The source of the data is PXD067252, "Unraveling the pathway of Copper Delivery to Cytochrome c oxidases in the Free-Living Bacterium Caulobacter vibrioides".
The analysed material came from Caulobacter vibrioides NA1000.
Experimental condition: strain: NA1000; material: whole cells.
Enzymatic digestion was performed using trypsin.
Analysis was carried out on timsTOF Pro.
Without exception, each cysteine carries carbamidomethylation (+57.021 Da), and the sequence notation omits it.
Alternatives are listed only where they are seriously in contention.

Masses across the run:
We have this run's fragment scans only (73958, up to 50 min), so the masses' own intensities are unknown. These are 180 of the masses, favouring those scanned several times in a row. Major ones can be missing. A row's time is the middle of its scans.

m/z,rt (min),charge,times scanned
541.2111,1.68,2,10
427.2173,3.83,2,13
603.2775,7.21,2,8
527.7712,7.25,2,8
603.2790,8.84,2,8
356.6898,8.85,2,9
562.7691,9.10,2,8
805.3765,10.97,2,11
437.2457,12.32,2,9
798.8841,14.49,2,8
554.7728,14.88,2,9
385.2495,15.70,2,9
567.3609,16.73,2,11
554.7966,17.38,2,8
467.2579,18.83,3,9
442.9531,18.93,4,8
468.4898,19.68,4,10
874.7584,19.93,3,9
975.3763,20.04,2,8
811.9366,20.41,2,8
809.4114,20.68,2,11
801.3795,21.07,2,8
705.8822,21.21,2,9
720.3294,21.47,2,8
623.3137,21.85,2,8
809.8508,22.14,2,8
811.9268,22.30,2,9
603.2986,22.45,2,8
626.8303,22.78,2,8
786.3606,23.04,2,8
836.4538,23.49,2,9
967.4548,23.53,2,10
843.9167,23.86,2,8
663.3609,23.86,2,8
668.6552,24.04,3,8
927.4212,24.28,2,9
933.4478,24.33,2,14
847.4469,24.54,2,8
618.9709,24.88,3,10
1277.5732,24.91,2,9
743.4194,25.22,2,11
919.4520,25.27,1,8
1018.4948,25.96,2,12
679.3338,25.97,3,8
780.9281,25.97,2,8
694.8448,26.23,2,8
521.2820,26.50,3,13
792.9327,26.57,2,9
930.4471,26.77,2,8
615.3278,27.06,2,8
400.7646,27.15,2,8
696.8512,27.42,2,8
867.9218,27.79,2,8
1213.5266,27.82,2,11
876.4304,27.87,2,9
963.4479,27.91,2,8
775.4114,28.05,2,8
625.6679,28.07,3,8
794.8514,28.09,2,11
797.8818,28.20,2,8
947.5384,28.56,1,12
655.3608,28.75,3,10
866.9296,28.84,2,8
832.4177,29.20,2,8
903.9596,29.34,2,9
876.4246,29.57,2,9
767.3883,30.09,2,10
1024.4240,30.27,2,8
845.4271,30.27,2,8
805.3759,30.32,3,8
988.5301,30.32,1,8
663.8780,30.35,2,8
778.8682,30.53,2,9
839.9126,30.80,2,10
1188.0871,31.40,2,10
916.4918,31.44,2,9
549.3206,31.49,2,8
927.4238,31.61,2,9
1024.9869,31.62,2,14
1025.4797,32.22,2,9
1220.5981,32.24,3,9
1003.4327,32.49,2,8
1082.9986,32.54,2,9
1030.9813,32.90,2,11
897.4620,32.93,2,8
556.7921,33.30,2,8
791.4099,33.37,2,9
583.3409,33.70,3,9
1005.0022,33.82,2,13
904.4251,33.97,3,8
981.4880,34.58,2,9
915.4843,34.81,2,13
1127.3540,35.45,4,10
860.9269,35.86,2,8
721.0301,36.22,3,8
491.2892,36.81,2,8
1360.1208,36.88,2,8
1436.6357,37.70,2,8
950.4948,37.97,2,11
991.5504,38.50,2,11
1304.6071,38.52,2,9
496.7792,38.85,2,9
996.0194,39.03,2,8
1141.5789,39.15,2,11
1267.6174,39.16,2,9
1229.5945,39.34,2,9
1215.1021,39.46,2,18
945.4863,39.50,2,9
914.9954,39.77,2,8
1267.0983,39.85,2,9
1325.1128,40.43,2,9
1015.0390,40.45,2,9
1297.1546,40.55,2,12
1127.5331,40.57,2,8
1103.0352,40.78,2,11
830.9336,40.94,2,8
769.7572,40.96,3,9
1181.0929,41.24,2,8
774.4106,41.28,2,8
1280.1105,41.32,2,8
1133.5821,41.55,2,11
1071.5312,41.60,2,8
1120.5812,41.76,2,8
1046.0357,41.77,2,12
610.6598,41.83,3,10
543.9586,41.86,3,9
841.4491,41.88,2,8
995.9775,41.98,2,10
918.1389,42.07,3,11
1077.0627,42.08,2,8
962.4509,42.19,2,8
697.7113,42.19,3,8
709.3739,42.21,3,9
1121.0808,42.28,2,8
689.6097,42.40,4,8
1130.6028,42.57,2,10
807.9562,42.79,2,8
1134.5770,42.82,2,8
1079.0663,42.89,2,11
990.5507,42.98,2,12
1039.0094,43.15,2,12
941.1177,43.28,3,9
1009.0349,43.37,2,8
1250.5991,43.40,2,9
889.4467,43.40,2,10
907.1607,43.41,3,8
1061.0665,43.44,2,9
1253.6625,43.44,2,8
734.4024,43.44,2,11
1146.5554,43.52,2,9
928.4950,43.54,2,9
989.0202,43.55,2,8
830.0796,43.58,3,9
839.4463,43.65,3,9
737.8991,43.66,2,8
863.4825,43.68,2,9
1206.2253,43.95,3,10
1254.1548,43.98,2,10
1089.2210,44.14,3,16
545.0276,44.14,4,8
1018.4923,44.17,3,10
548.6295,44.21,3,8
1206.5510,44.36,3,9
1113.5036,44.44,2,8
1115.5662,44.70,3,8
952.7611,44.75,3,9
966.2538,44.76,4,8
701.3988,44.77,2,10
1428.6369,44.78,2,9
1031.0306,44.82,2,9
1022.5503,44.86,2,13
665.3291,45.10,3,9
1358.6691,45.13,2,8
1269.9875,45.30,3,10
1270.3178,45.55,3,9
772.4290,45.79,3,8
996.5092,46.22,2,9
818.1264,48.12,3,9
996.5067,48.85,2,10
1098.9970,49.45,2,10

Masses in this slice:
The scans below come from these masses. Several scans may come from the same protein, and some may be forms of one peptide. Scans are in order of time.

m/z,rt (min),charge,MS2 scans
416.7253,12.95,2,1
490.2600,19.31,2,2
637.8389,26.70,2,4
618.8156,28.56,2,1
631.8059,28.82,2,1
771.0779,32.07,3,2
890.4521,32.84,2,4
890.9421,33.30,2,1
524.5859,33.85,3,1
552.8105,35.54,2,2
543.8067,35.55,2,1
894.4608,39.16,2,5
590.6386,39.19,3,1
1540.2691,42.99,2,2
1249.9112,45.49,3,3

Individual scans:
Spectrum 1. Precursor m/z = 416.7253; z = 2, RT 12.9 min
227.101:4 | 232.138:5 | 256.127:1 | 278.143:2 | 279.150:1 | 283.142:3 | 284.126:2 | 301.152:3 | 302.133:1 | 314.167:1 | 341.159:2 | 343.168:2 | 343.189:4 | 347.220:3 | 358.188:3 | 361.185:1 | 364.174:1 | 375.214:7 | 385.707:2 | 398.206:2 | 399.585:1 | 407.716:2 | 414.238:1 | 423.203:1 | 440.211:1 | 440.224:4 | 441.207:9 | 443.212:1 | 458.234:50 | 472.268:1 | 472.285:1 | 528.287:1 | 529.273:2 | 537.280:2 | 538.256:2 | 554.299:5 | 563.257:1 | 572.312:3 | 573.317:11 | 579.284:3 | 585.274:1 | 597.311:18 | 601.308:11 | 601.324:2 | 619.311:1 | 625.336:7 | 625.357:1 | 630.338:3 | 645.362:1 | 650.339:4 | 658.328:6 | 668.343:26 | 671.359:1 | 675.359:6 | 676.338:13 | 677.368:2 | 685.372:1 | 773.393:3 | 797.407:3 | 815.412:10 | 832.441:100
Peak assignments: 232.138 = y2+ | 361.185 = y3+ | 458.234 = y4+ | 685.372 = y6+ | 343.189 = y6++ | 375.214 = b3+ | 472.268 = b4+ | 601.308 = b5+ | 658.328 = b6+ | 343.168 = y3-H2O+ | 440.224 = y4-H2O+ | 441.207 = y4-NH3+ | 597.311 = y5-NH3+ | 668.343 = y6-NH3+ | 358.188 = b3-NH3+ | 347.220 = a3+ | 630.338 = a6+ | 407.716 = precursor-H2O++ | 832.441 = precursor+ | 227.101 = int. PE
Proposed peptide: FARPEGR (98%)
Protein: Autotransporter protein (CCNA_00290, A0A0H3C5K7)

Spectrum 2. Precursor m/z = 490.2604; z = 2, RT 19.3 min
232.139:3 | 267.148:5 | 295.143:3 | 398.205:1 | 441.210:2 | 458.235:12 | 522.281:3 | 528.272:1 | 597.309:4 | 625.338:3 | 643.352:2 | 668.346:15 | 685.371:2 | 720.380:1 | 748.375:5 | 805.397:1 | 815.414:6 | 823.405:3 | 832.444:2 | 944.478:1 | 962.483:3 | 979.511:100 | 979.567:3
Relative to scan 1, this peptide measures about 147.07 Da heavier. The peaks in common include scan 1's y2+, y4+ and y6+. Shifted by that mass: scan 1's b3+ to 522.281 (b4+ here), b5+ to 748.375 (b6+ here), b6+ to 805.397 (b7+ here).
Peak assignments: 232.139 = y2+ | 458.235 = y4+ | 685.371 = y6+ | 832.444 = y7+ | 295.143 = b2+ | 522.281 = b4+ | 748.375 = b6+ | 805.397 = b7+ | 441.210 = y4-NH3+ | 597.309 = y5-NH3+ | 668.346 = y6-NH3+ | 815.414 = y7-NH3+ | 267.148 = a2+ | 720.380 = a6+ | 979.511 = precursor+
Proposed peptide: FFARPEGR (99%)
Protein: Autotransporter protein (CCNA_00290, A0A0H3C5K7)

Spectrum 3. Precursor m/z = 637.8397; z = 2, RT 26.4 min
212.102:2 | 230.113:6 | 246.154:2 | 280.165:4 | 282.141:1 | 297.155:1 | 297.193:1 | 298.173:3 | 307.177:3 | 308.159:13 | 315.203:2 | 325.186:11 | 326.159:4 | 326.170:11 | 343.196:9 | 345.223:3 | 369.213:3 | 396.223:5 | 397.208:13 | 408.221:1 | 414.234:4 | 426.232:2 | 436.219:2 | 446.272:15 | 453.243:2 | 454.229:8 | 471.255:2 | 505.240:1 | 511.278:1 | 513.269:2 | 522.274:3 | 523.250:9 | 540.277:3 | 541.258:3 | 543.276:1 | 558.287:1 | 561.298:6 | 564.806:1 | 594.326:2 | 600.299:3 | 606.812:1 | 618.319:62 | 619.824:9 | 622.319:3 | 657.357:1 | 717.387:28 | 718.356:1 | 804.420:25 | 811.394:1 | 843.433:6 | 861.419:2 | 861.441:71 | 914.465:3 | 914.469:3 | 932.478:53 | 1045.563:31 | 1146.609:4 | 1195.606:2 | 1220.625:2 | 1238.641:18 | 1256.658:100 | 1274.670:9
Peak assignments: 246.154 = y2+ | 345.223 = y3+ | 446.272 = y4+ | 561.298 = y5+ | 618.319 = y6+ | 717.387 = y7+ | 804.420 = y8+ | 861.441 = y9+ | 932.478 = y10+ | 1045.563 = y11+ | 1146.609 = y12+ | 230.113 = b2+ | 343.196 = b3+ | 414.234 = b4+ | 471.255 = b5+ | 558.287 = b6+ | 657.357 = b7+ | 843.433 = y9-H2O+ | 914.469 = y10-H2O+ | 564.806 = y12-H2O++ | 212.102 = b2-H2O+ | 325.186 = b3-H2O+ | 326.170 = b3-NH3+ | 396.223 = b4-H2O+ | 397.208 = b4-NH3+ | 453.243 = b5-H2O+ | 454.229 = b5-NH3+ | 540.277 = b6-H2O+ | 541.258 = b6-NH3+ | 811.394 = b9-H2O+ | 315.203 = a3+ | 1274.670 = precursor+
Proposed peptide: QTLAGSVGDTVAR (99%)
Protein: Autotransporter protein (CCNA_00290, A0A0H3C5K7)

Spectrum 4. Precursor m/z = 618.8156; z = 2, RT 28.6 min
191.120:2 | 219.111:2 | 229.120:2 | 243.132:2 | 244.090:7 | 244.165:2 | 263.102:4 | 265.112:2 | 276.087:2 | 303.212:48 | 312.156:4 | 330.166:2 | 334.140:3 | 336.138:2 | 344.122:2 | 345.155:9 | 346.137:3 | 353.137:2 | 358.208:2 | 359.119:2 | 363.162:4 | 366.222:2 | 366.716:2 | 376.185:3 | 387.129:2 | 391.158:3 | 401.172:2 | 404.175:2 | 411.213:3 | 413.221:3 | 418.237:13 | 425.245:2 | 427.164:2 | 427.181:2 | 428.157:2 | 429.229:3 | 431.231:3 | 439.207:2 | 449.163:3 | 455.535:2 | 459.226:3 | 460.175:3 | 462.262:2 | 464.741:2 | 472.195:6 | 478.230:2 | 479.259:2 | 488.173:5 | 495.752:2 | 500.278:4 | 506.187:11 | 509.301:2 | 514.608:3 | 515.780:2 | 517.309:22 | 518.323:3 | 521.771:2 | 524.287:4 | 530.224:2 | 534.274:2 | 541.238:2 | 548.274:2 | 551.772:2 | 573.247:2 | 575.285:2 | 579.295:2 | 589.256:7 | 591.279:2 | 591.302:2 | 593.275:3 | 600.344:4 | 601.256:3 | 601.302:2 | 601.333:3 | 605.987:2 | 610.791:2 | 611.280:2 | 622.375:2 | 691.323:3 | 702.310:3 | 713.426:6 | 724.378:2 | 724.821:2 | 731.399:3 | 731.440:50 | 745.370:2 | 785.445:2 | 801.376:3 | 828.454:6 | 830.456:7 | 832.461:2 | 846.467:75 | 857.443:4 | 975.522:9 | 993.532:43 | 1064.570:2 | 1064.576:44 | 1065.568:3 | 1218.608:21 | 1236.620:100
Peak assignments: 303.212 = y2+ | 418.237 = y3+ | 517.309 = y4+ | 731.440 = y6+ | 366.222 = y6++ | 846.467 = y7+ | 993.532 = y8+ | 1064.576 = y9+ | 244.090 = b3+ | 391.158 = b4+ | 506.187 = b5+ | 500.278 = y4-NH3+ | 600.344 = y5-H2O+ | 601.333 = y5-NH3+ | 713.426 = y6-H2O+ | 828.454 = y7-H2O+ | 975.522 = y8-H2O+ | 488.173 = b5-H2O+ | 601.256 = b6-H2O+ | 702.310 = b7-H2O+ | 801.376 = b8-H2O+ | 363.162 = a4+ | 1236.620 = precursor+ | 219.111 = int. AF | 263.102 = int. FD | 312.156 = int. DLT-H2O | 330.166 = int. DLT | 334.140 = int. DAF | 376.185 = int. FDL | 449.163 = int. DAFD
Proposed peptide: GDAFDLTVDKR (99%)
Protein: Autotransporter protein (CCNA_00290, A0A0H3C5K7)

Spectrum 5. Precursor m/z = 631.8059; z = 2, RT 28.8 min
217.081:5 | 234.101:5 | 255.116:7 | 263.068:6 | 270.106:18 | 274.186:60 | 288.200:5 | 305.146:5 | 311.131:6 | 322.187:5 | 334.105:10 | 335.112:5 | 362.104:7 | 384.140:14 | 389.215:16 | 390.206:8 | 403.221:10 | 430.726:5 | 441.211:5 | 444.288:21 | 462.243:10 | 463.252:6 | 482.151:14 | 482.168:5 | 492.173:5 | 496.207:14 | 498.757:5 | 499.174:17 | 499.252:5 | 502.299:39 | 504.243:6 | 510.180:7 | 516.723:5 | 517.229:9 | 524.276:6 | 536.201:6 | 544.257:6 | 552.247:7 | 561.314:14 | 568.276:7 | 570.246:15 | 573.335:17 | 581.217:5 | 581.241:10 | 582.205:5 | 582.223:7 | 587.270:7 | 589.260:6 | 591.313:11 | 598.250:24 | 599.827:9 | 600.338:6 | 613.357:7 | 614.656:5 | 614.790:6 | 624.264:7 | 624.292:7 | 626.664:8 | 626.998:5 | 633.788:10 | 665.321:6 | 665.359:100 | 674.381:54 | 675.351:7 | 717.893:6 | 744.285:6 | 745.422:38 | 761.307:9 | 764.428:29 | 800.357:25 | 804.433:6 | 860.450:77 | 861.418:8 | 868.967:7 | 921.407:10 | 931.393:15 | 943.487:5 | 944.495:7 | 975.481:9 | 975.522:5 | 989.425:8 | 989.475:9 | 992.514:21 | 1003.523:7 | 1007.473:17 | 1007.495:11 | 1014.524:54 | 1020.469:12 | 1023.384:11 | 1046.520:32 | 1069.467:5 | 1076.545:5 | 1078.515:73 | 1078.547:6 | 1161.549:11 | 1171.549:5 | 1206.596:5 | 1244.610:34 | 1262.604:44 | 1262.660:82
Peak assignments: 274.186 = y2+ | 389.215 = y3+ | 502.299 = y4+ | 665.359 = y5+ | 764.428 = y6+ | 975.481 = y8+ | 1046.520 = y9+ | 1161.549 = y10+ | 217.081 = b2+ | 499.174 = b5+ | 598.250 = b6+ | 761.307 = b7+ | 989.425 = b9+ | 860.450 = y7-H2O+ | 270.106 = b3-H2O+ | 482.151 = b5-NH3+ | 581.217 = b6-NH3+ | 744.285 = b7-NH3+ | 570.246 = a6+ | 1262.604 = precursor+
Proposed peptide: TDAN[-17.0265]NVYIDVR (35%); TDANN[-17.0265]VYIDVR (35%)
The doubt is over which residue is modified.
Protein: Autotransporter protein (CCNA_00290, A0A0H3C5K7), if the peptide is right

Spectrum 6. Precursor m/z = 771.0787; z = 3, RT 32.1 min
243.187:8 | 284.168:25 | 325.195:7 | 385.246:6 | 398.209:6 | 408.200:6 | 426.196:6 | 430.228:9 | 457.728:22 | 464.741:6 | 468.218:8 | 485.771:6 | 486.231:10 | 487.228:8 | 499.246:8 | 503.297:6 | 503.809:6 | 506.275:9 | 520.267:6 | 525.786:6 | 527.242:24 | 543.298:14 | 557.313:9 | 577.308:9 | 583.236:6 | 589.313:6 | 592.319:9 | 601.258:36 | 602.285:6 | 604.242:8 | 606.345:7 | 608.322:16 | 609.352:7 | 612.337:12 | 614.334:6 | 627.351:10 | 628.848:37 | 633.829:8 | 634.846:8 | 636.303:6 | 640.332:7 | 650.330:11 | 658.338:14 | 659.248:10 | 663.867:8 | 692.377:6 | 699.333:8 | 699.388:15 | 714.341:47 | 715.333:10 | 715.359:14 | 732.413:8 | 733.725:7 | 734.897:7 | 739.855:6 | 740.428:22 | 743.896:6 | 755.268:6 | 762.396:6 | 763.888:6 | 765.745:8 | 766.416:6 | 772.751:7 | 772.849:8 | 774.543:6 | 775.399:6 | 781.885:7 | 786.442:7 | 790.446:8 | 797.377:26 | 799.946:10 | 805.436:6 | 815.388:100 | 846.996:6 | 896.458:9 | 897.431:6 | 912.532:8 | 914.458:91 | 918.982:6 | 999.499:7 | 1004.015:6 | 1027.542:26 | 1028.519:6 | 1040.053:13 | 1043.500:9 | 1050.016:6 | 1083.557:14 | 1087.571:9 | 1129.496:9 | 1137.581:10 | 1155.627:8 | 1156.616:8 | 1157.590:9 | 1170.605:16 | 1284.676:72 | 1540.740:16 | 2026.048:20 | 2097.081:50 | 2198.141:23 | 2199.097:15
Peak assignments: 284.168 = y2+ | 486.231 = y4+ | 601.258 = y5+ | 714.341 = y6+ | 815.388 = y7+ | 408.200 = y7++ | 914.458 = y8+ | 457.728 = y8++ | 1027.542 = y9+ | 2026.048 = y20+ | 2097.081 = y21+ | 2198.141 = y22+ | 658.338 = b7+ | 786.442 = b8+ | 543.298 = b11++ | 1156.616 = b12+ | 1284.676 = b14+ | 699.388 = b15++ | 468.218 = y4-H2O+ | 583.236 = y5-H2O+ | 797.377 = y7-H2O+ | 896.458 = y8-H2O+ | 897.431 = y8-NH3+ | 1137.581 = y11-H2O+ | 918.982 = y18-NH3++ | 1040.053 = y21-H2O++ | 527.242 = b6-H2O+ | 640.332 = b7-H2O+ | 633.829 = b14-H2O++ | 790.446 = b17-H2O++ | 846.996 = b18-H2O++ | 385.246 = int. AIVT
Proposed peptide: ITADGSIKPTTAGAIVTIDSN[+0.9840]HK (95%)
Protein: Autotransporter protein (CCNA_00290, A0A0H3C5K7)

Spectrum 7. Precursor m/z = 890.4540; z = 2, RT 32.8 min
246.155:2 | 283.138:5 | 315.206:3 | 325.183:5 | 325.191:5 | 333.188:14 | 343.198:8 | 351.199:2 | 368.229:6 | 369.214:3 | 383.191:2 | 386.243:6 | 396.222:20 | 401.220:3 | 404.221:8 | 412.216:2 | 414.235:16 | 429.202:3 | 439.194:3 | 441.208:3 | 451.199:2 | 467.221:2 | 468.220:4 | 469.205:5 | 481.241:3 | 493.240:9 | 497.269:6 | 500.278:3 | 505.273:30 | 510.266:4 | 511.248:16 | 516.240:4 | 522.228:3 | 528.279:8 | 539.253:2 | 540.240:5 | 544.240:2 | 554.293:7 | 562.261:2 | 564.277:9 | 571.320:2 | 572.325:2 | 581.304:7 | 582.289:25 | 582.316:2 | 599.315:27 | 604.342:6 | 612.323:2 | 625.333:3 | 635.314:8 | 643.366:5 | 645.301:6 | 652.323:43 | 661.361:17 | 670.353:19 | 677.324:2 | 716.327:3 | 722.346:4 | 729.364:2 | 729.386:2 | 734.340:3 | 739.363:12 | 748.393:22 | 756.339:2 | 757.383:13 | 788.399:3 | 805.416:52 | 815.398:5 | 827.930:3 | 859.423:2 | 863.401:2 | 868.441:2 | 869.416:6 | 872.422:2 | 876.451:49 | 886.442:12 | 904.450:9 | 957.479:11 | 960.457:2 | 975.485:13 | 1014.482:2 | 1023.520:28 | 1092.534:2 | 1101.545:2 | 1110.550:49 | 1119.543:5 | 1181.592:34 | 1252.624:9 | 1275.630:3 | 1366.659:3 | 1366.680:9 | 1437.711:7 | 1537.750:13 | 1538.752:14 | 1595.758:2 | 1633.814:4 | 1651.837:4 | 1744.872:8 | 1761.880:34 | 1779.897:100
Peak assignments: 246.155 = y2+ | 333.188 = y3+ | 404.221 = y4+ | 505.273 = y5+ | 604.342 = y6+ | 661.361 = y7+ | 748.393 = y8+ | 805.416 = y9+ | 876.451 = y10+ | 1023.520 = y11+ | 1110.550 = y12+ | 1181.592 = y13+ | 1252.624 = y14+ | 1366.680 = y15+ | 1437.711 = y16+ | 1538.752 = y17+ | 1651.837 = y18+ | 343.198 = b4+ | 414.235 = b5+ | 528.279 = b6+ | 599.315 = b7+ | 670.353 = b8+ | 757.383 = b9+ | 904.450 = b10+ | 975.485 = b11+ | 1119.543 = b13+ | 1275.630 = b15+ | 859.423 = y10-NH3+ | 1092.534 = y12-H2O+ | 1633.814 = y18-H2O+ | 325.183 = b4-H2O+ | 396.222 = b5-H2O+ | 510.266 = b6-H2O+ | 511.248 = b6-NH3+ | 581.304 = b7-H2O+ | 582.289 = b7-NH3+ | 739.363 = b9-H2O+ | 886.442 = b10-H2O+ | 957.479 = b11-H2O+ | 571.320 = a7+ | 729.386 = a9+ | 1779.897 = precursor+
Proposed peptide: GALTANAASFAGSGVTASAR (99%)
Protein: Autotransporter protein (CCNA_00290, A0A0H3C5K7)

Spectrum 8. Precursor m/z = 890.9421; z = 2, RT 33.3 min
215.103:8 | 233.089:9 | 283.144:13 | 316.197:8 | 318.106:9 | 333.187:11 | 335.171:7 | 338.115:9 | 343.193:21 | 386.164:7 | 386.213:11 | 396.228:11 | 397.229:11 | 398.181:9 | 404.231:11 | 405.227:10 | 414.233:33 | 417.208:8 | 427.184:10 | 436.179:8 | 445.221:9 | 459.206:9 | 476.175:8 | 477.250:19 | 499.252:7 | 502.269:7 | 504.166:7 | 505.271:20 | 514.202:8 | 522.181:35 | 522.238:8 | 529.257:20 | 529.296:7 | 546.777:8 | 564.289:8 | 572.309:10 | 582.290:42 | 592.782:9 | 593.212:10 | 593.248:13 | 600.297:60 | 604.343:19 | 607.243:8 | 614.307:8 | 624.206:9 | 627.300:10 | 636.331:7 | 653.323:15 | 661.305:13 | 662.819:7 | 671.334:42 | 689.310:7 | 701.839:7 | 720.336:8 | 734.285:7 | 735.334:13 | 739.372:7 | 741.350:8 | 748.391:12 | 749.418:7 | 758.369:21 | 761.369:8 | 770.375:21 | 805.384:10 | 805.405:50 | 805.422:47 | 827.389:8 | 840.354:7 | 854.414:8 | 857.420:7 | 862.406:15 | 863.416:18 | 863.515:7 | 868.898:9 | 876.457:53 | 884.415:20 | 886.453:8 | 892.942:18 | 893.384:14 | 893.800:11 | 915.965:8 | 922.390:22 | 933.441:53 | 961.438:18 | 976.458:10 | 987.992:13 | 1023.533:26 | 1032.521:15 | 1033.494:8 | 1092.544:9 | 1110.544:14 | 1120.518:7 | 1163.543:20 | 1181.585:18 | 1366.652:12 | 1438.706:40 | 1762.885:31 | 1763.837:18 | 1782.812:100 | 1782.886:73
Compared with scan 7, this peptide measures about 0.98 Da heavier. Shared peaks include that scan's y5+, y6+, y8+, y9+, y10+, y11+, y12+ and y13+. Moved by the same mass: that scan's b6+ to 529.257, b7+ to 600.297, b8+ to 671.334, b9+ to 758.369, b11+ to 976.458.
Peak assignments: 333.187 = y3+ | 404.231 = y4+ | 505.271 = y5+ | 604.343 = y6+ | 748.391 = y8+ | 805.422 = y9+ | 876.457 = y10+ | 1023.533 = y11+ | 1110.544 = y12+ | 1181.585 = y13+ | 1438.706 = y16+ | 770.375 = y17++ | 343.193 = b4+ | 414.233 = b5+ | 529.257 = b6+ | 600.297 = b7+ | 671.334 = b8+ | 758.369 = b9+ | 976.458 = b11+ | 1033.494 = b12+ | 1120.518 = b13+ | 386.213 = y4-H2O+ | 1092.544 = y12-H2O+ | 546.777 = y12-H2O++ | 761.369 = y17-H2O++ | 396.228 = b5-H2O+ | 582.290 = b7-H2O+ | 653.323 = b8-H2O+ | 741.350 = b9-NH3+
Proposed peptide: GALTAN[+0.9840]AASFAGSGVTASAR (99%)
Protein: Autotransporter protein (CCNA_00290, A0A0H3C5K7)

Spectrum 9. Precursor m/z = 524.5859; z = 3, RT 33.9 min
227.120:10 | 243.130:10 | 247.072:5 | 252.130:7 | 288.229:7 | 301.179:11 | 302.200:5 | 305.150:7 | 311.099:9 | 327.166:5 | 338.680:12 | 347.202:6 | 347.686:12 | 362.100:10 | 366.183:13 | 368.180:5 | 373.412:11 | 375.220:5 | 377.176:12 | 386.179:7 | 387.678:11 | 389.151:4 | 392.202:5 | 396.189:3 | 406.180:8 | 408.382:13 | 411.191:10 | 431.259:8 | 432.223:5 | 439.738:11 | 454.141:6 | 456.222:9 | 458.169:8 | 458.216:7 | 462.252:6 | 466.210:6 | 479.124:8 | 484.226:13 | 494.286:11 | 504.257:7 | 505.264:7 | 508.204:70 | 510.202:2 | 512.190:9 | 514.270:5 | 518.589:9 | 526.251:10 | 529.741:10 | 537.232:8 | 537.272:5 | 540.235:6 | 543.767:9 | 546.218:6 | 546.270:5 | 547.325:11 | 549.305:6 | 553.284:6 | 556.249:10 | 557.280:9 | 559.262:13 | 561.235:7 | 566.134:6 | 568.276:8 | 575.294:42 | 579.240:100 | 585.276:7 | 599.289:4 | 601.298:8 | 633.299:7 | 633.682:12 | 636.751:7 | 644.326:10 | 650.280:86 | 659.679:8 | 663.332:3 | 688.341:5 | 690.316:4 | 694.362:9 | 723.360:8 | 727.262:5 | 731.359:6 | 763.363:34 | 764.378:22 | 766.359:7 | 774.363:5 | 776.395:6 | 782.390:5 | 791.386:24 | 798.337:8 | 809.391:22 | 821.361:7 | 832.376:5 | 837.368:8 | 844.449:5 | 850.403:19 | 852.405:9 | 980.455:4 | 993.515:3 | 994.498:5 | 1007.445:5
Peak assignments: 508.204 = y4+ | 579.240 = y5+ | 650.280 = y6+ | 763.363 = y7+ | 850.403 = y8+ | 504.257 = b5+ | 575.294 = b6+ | 809.391 = b8+ | 993.515 = b10+ | 561.235 = y5-H2O+ | 832.376 = y8-H2O+ | 980.455 = y9-NH3+ | 526.251 = y10-NH3++ | 557.280 = b6-H2O+ | 791.386 = b8-H2O+ | 396.189 = b8-H2O++ | 518.589 = precursor-H2O+++ | 247.072 = int. MD | 362.100 = int. MDD | 389.151 = int. AAMD
Proposed peptide: FKGGNAFSLAAMDDK (99%)
Protein: Autotransporter protein (CCNA_00290, A0A0H3C5K7)

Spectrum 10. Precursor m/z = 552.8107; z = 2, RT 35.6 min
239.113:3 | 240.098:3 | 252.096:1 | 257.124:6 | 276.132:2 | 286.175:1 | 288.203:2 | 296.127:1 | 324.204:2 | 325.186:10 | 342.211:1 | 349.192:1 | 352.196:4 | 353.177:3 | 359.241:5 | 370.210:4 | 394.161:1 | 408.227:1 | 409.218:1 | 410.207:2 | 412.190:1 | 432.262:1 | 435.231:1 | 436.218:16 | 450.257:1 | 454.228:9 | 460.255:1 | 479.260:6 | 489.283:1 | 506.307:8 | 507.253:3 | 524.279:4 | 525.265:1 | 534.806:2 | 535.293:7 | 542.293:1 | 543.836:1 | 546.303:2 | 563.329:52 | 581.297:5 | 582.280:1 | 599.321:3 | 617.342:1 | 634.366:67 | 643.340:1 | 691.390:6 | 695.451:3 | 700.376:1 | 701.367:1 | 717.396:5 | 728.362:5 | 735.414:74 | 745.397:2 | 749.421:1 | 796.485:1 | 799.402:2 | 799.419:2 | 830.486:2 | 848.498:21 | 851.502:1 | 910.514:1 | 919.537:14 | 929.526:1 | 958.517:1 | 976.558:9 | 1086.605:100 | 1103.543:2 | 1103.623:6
Peak assignments: 288.203 = y2+ | 359.241 = y3+ | 506.307 = y4+ | 563.329 = y5+ | 634.366 = y6+ | 735.414 = y7+ | 848.498 = y8+ | 919.537 = y9+ | 976.558 = y10+ | 257.124 = b3+ | 370.210 = b4+ | 542.293 = b6+ | 342.211 = y3-NH3+ | 489.283 = y4-NH3+ | 546.303 = y5-NH3+ | 617.342 = y6-NH3+ | 830.486 = y8-H2O+ | 239.113 = b3-H2O+ | 240.098 = b3-NH3+ | 352.196 = b4-H2O+ | 454.228 = b5-NH3+ | 524.279 = b6-H2O+ | 525.265 = b6-NH3+ | 799.402 = b9-H2O+ | 276.132 = int. AGF | 286.175 = int. ALT
Proposed peptide: QGALTAGFALR (99%)
Protein: Autotransporter protein (CCNA_00290, A0A0H3C5K7)

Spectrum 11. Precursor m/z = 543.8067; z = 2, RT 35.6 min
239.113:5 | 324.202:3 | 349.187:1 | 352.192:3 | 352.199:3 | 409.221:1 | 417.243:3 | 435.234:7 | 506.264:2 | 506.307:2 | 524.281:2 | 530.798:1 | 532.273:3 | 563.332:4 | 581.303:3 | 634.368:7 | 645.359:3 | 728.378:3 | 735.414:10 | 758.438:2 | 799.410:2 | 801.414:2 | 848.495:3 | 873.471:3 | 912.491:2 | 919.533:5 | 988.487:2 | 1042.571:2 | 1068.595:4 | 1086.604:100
Peak assignments: none made
Proposed peptide: not identified

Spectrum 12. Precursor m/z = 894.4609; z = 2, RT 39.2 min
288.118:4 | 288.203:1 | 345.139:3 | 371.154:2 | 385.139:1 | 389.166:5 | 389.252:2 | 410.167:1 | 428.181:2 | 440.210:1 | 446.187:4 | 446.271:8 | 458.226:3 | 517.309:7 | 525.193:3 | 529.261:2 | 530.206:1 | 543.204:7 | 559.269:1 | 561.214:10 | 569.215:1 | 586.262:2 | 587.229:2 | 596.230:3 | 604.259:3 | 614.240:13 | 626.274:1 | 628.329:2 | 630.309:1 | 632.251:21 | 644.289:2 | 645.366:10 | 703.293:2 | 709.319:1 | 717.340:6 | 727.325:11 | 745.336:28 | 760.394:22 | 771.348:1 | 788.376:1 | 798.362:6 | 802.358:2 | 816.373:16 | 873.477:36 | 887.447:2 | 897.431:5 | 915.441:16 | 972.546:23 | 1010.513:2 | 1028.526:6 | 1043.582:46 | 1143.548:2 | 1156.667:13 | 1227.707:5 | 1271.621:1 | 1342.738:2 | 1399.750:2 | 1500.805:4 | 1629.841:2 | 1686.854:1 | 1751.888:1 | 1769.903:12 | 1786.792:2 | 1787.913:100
Peak assignments: 288.203 = y2+ | 389.252 = y3+ | 446.271 = y4+ | 517.309 = y5+ | 645.366 = y6+ | 760.394 = y7+ | 873.477 = y8+ | 972.546 = y9+ | 1043.582 = y10+ | 1156.667 = y11+ | 1227.707 = y12+ | 1342.738 = y13+ | 1399.750 = y14+ | 1500.805 = y15+ | 1629.841 = y16+ | 1686.854 = y17+ | 288.118 = b3+ | 389.166 = b4+ | 446.187 = b5+ | 561.214 = b6+ | 632.251 = b7+ | 745.336 = b8+ | 816.373 = b9+ | 915.441 = b10+ | 1028.526 = b11+ | 1143.548 = b12+ | 1271.621 = b13+ | 371.154 = b4-H2O+ | 428.181 = b5-H2O+ | 543.204 = b6-H2O+ | 614.240 = b7-H2O+ | 727.325 = b8-H2O+ | 798.362 = b9-H2O+ | 897.431 = b10-H2O+ | 1010.513 = b11-H2O+ | 604.259 = a7+ | 717.340 = a8+ | 788.376 = a9+ | 887.447 = a10+ | 1787.913 = precursor+ | 345.139 = int. GETG
Proposed peptide: TGETGDAIAVLDQAGTLR (99%)
Protein: Autotransporter protein (CCNA_00290, A0A0H3C5K7)

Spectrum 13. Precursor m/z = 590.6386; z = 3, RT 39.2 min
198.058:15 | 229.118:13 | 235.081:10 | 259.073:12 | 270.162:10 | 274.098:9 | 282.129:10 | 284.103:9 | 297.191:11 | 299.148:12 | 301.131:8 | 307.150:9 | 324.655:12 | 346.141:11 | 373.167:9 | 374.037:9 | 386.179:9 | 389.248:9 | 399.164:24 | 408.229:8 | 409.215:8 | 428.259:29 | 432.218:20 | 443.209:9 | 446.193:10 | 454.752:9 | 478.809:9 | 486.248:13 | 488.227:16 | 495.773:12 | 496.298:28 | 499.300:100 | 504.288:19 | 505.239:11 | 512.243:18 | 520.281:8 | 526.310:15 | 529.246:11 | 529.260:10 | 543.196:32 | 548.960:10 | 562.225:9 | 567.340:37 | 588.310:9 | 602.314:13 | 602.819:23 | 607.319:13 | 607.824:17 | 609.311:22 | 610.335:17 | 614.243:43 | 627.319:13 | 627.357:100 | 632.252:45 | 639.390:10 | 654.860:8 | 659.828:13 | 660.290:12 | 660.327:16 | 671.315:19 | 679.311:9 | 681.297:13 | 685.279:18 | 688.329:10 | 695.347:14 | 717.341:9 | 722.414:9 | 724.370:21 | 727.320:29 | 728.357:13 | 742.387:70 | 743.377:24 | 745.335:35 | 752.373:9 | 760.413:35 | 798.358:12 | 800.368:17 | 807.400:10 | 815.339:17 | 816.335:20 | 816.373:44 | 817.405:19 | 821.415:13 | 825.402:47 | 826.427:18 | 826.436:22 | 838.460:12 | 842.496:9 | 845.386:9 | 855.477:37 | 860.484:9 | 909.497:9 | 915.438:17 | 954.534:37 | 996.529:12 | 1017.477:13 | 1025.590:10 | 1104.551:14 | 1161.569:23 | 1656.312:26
Against scan 12, this peptide measures about 18.01 Da lighter. Recurring here: scan 12's b5+, b7+, b8+, b9+ and b10+. Shifted by that mass: scan 12's y4+ to 428.259, y5+ to 499.300, y6+ to 627.357, y7+ to 742.387, y8+ to 855.477.
Peak assignments: 428.259 = y4+ | 499.300 = y5+ | 627.357 = y6+ | 742.387 = y7+ | 855.477 = y8+ | 954.534 = y9+ | 1025.590 = y10+ | 446.193 = b5+ | 632.252 = b7+ | 745.335 = b8+ | 816.373 = b9+ | 915.438 = b10+ | 610.335 = y6-NH3+ | 724.370 = y7-H2O+ | 504.288 = y10-H2O++ | 826.427 = y17-NH3++ | 543.196 = b6-H2O+ | 614.243 = b7-H2O+ | 727.320 = b8-H2O+ | 798.358 = b9-H2O+ | 717.341 = a8+
Proposed peptide: TGETGDAIAVLDQAGT[-18.0106]LR (75%)
Protein: Autotransporter protein (CCNA_00290, A0A0H3C5K7), if the peptide is right

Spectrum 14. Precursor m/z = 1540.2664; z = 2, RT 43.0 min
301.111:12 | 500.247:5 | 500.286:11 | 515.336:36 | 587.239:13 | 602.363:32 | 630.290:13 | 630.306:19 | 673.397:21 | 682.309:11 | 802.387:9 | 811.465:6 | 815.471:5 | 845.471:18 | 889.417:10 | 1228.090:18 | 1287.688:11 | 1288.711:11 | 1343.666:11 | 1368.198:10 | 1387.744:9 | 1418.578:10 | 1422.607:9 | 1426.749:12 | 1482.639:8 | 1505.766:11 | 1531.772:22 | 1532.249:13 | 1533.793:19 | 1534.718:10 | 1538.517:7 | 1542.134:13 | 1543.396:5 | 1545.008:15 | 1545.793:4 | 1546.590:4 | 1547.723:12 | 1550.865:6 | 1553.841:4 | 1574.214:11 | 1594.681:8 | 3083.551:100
Peak assignments: 515.336 = y4+ | 602.363 = y5+ | 673.397 = y6+ | 845.471 = y8+ | 1287.688 = y13+ | 1594.681 = b16+ | 682.309 = b7-H2O+ | 1531.772 = precursor-NH3++ | 301.111 = int. DGQ
Proposed peptide: NDGQITATSYEANATGVVLNSGATAASILNR (60%)
Protein: Autotransporter protein (CCNA_00290, A0A0H3C5K7), if the peptide is right

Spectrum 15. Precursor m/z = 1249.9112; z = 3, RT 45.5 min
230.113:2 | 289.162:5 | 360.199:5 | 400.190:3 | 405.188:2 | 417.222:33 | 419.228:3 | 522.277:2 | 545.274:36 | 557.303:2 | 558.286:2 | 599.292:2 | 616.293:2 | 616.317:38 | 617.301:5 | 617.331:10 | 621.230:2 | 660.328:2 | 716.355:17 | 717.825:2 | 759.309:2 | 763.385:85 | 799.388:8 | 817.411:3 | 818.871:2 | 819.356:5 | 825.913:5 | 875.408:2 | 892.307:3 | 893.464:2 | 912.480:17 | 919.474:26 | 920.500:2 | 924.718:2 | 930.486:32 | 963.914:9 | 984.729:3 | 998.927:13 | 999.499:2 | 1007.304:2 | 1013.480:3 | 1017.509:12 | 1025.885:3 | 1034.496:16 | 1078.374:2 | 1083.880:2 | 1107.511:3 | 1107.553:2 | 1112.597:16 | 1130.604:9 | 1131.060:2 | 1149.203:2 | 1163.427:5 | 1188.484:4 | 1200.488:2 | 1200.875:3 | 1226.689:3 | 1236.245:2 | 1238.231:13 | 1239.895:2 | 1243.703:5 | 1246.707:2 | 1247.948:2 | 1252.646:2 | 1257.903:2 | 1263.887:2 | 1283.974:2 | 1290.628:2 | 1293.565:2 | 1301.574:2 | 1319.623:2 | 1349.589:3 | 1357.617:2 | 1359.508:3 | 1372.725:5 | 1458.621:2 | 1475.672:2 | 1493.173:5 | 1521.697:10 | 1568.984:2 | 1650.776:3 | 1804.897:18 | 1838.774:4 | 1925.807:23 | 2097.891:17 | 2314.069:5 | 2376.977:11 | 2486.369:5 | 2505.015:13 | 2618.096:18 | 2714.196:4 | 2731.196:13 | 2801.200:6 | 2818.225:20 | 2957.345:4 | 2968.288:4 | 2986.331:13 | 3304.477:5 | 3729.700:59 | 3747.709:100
Peak assignments: 289.162 = y2+ | 360.199 = y3+ | 417.222 = y4+ | 545.274 = y5+ | 616.317 = y6+ | 763.385 = y7+ | 919.474 = y9+ | 1034.496 = y10+ | 1319.623 = y13+ | 660.328 = y13++ | 717.825 = y14++ | 1521.697 = y15+ | 818.871 = y16++ | 1838.774 = y18+ | 1925.807 = y19+ | 998.927 = y20++ | 2097.891 = y21+ | 1188.484 = y23++ | 2505.015 = y24+ | 2618.096 = y25+ | 2731.196 = y26+ | 2818.225 = y27+ | 3304.477 = y32+ | 230.113 = b3+ | 558.286 = b6+ | 716.355 = b8+ | 817.411 = b9+ | 930.486 = b10+ | 1017.509 = b11+ | 1130.604 = b12+ | 1243.703 = b13+ | 1372.725 = b14+ | 2314.069 = b23+ | 2714.196 = b27+ | 400.190 = y4-NH3+ | 599.292 = y6-NH3+ | 2801.200 = y27-NH3+ | 799.388 = b9-H2O+ | 912.480 = b10-H2O+ | 999.499 = b11-H2O+ | 1112.597 = b12-H2O+ | 1804.897 = b18-H2O+ | 2968.288 = b30-NH3+ | 3747.709 = precursor+
Proposed peptide: TGALTNSATISLLEDYTASDSDSDGDLDGVFAQGANR (99%)
Protein: Autotransporter protein (CCNA_00290, A0A0H3C5K7)

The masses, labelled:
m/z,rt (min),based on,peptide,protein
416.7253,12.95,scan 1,FARPEGR,Autotransporter protein (A0A0H3C5K7)
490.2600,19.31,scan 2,FFARPEGR,Autotransporter protein (A0A0H3C5K7)
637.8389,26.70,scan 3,QTLAGSVGDTVAR,Autotransporter protein (A0A0H3C5K7)
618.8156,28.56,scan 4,GDAFDLTVDKR,Autotransporter protein (A0A0H3C5K7)
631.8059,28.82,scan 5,TDAN[-17.0265]NVYIDVR (only a guess),"Autotransporter protein (A0A0H3C5K7), if the peptide is right"
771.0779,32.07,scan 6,ITADGSIKPTTAGAIVTIDSN[+0.9840]HK,Autotransporter protein (A0A0H3C5K7)
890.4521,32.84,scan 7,GALTANAASFAGSGVTASAR,Autotransporter protein (A0A0H3C5K7)
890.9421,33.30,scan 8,GALTAN[+0.9840]AASFAGSGVTASAR,Autotransporter protein (A0A0H3C5K7)
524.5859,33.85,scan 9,FKGGNAFSLAAMDDK,Autotransporter protein (A0A0H3C5K7)
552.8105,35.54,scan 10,QGALTAGFALR,Autotransporter protein (A0A0H3C5K7)
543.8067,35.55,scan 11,unknown,-
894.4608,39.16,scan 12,TGETGDAIAVLDQAGTLR,Autotransporter protein (A0A0H3C5K7)
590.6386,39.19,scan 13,TGETGDAIAVLDQAGT[-18.0106]LR (uncertain),"Autotransporter protein (A0A0H3C5K7), if the peptide is right"
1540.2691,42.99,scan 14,NDGQITATSYEANATGVVLNSGATAASILNR (uncertain),"Autotransporter protein (A0A0H3C5K7), if the peptide is right"
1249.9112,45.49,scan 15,TGALTNSATISLLEDYTASDSDSDGDLDGVFAQGANR,Autotransporter protein (A0A0H3C5K7)

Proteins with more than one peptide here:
- Scans 1, 2, 3, 4, 6, 7, 8, 9, 10, 12 and 15: 10 peptides of Autotransporter protein (CCNA_00290, A0A0H3C5K7). These scans cover residues 55-77, 102-138, 414-433, 457-474, 947-954, 971-981 and 1014-1052 of its 1085 residues. Scans 5, 13 and 14 may belong here too.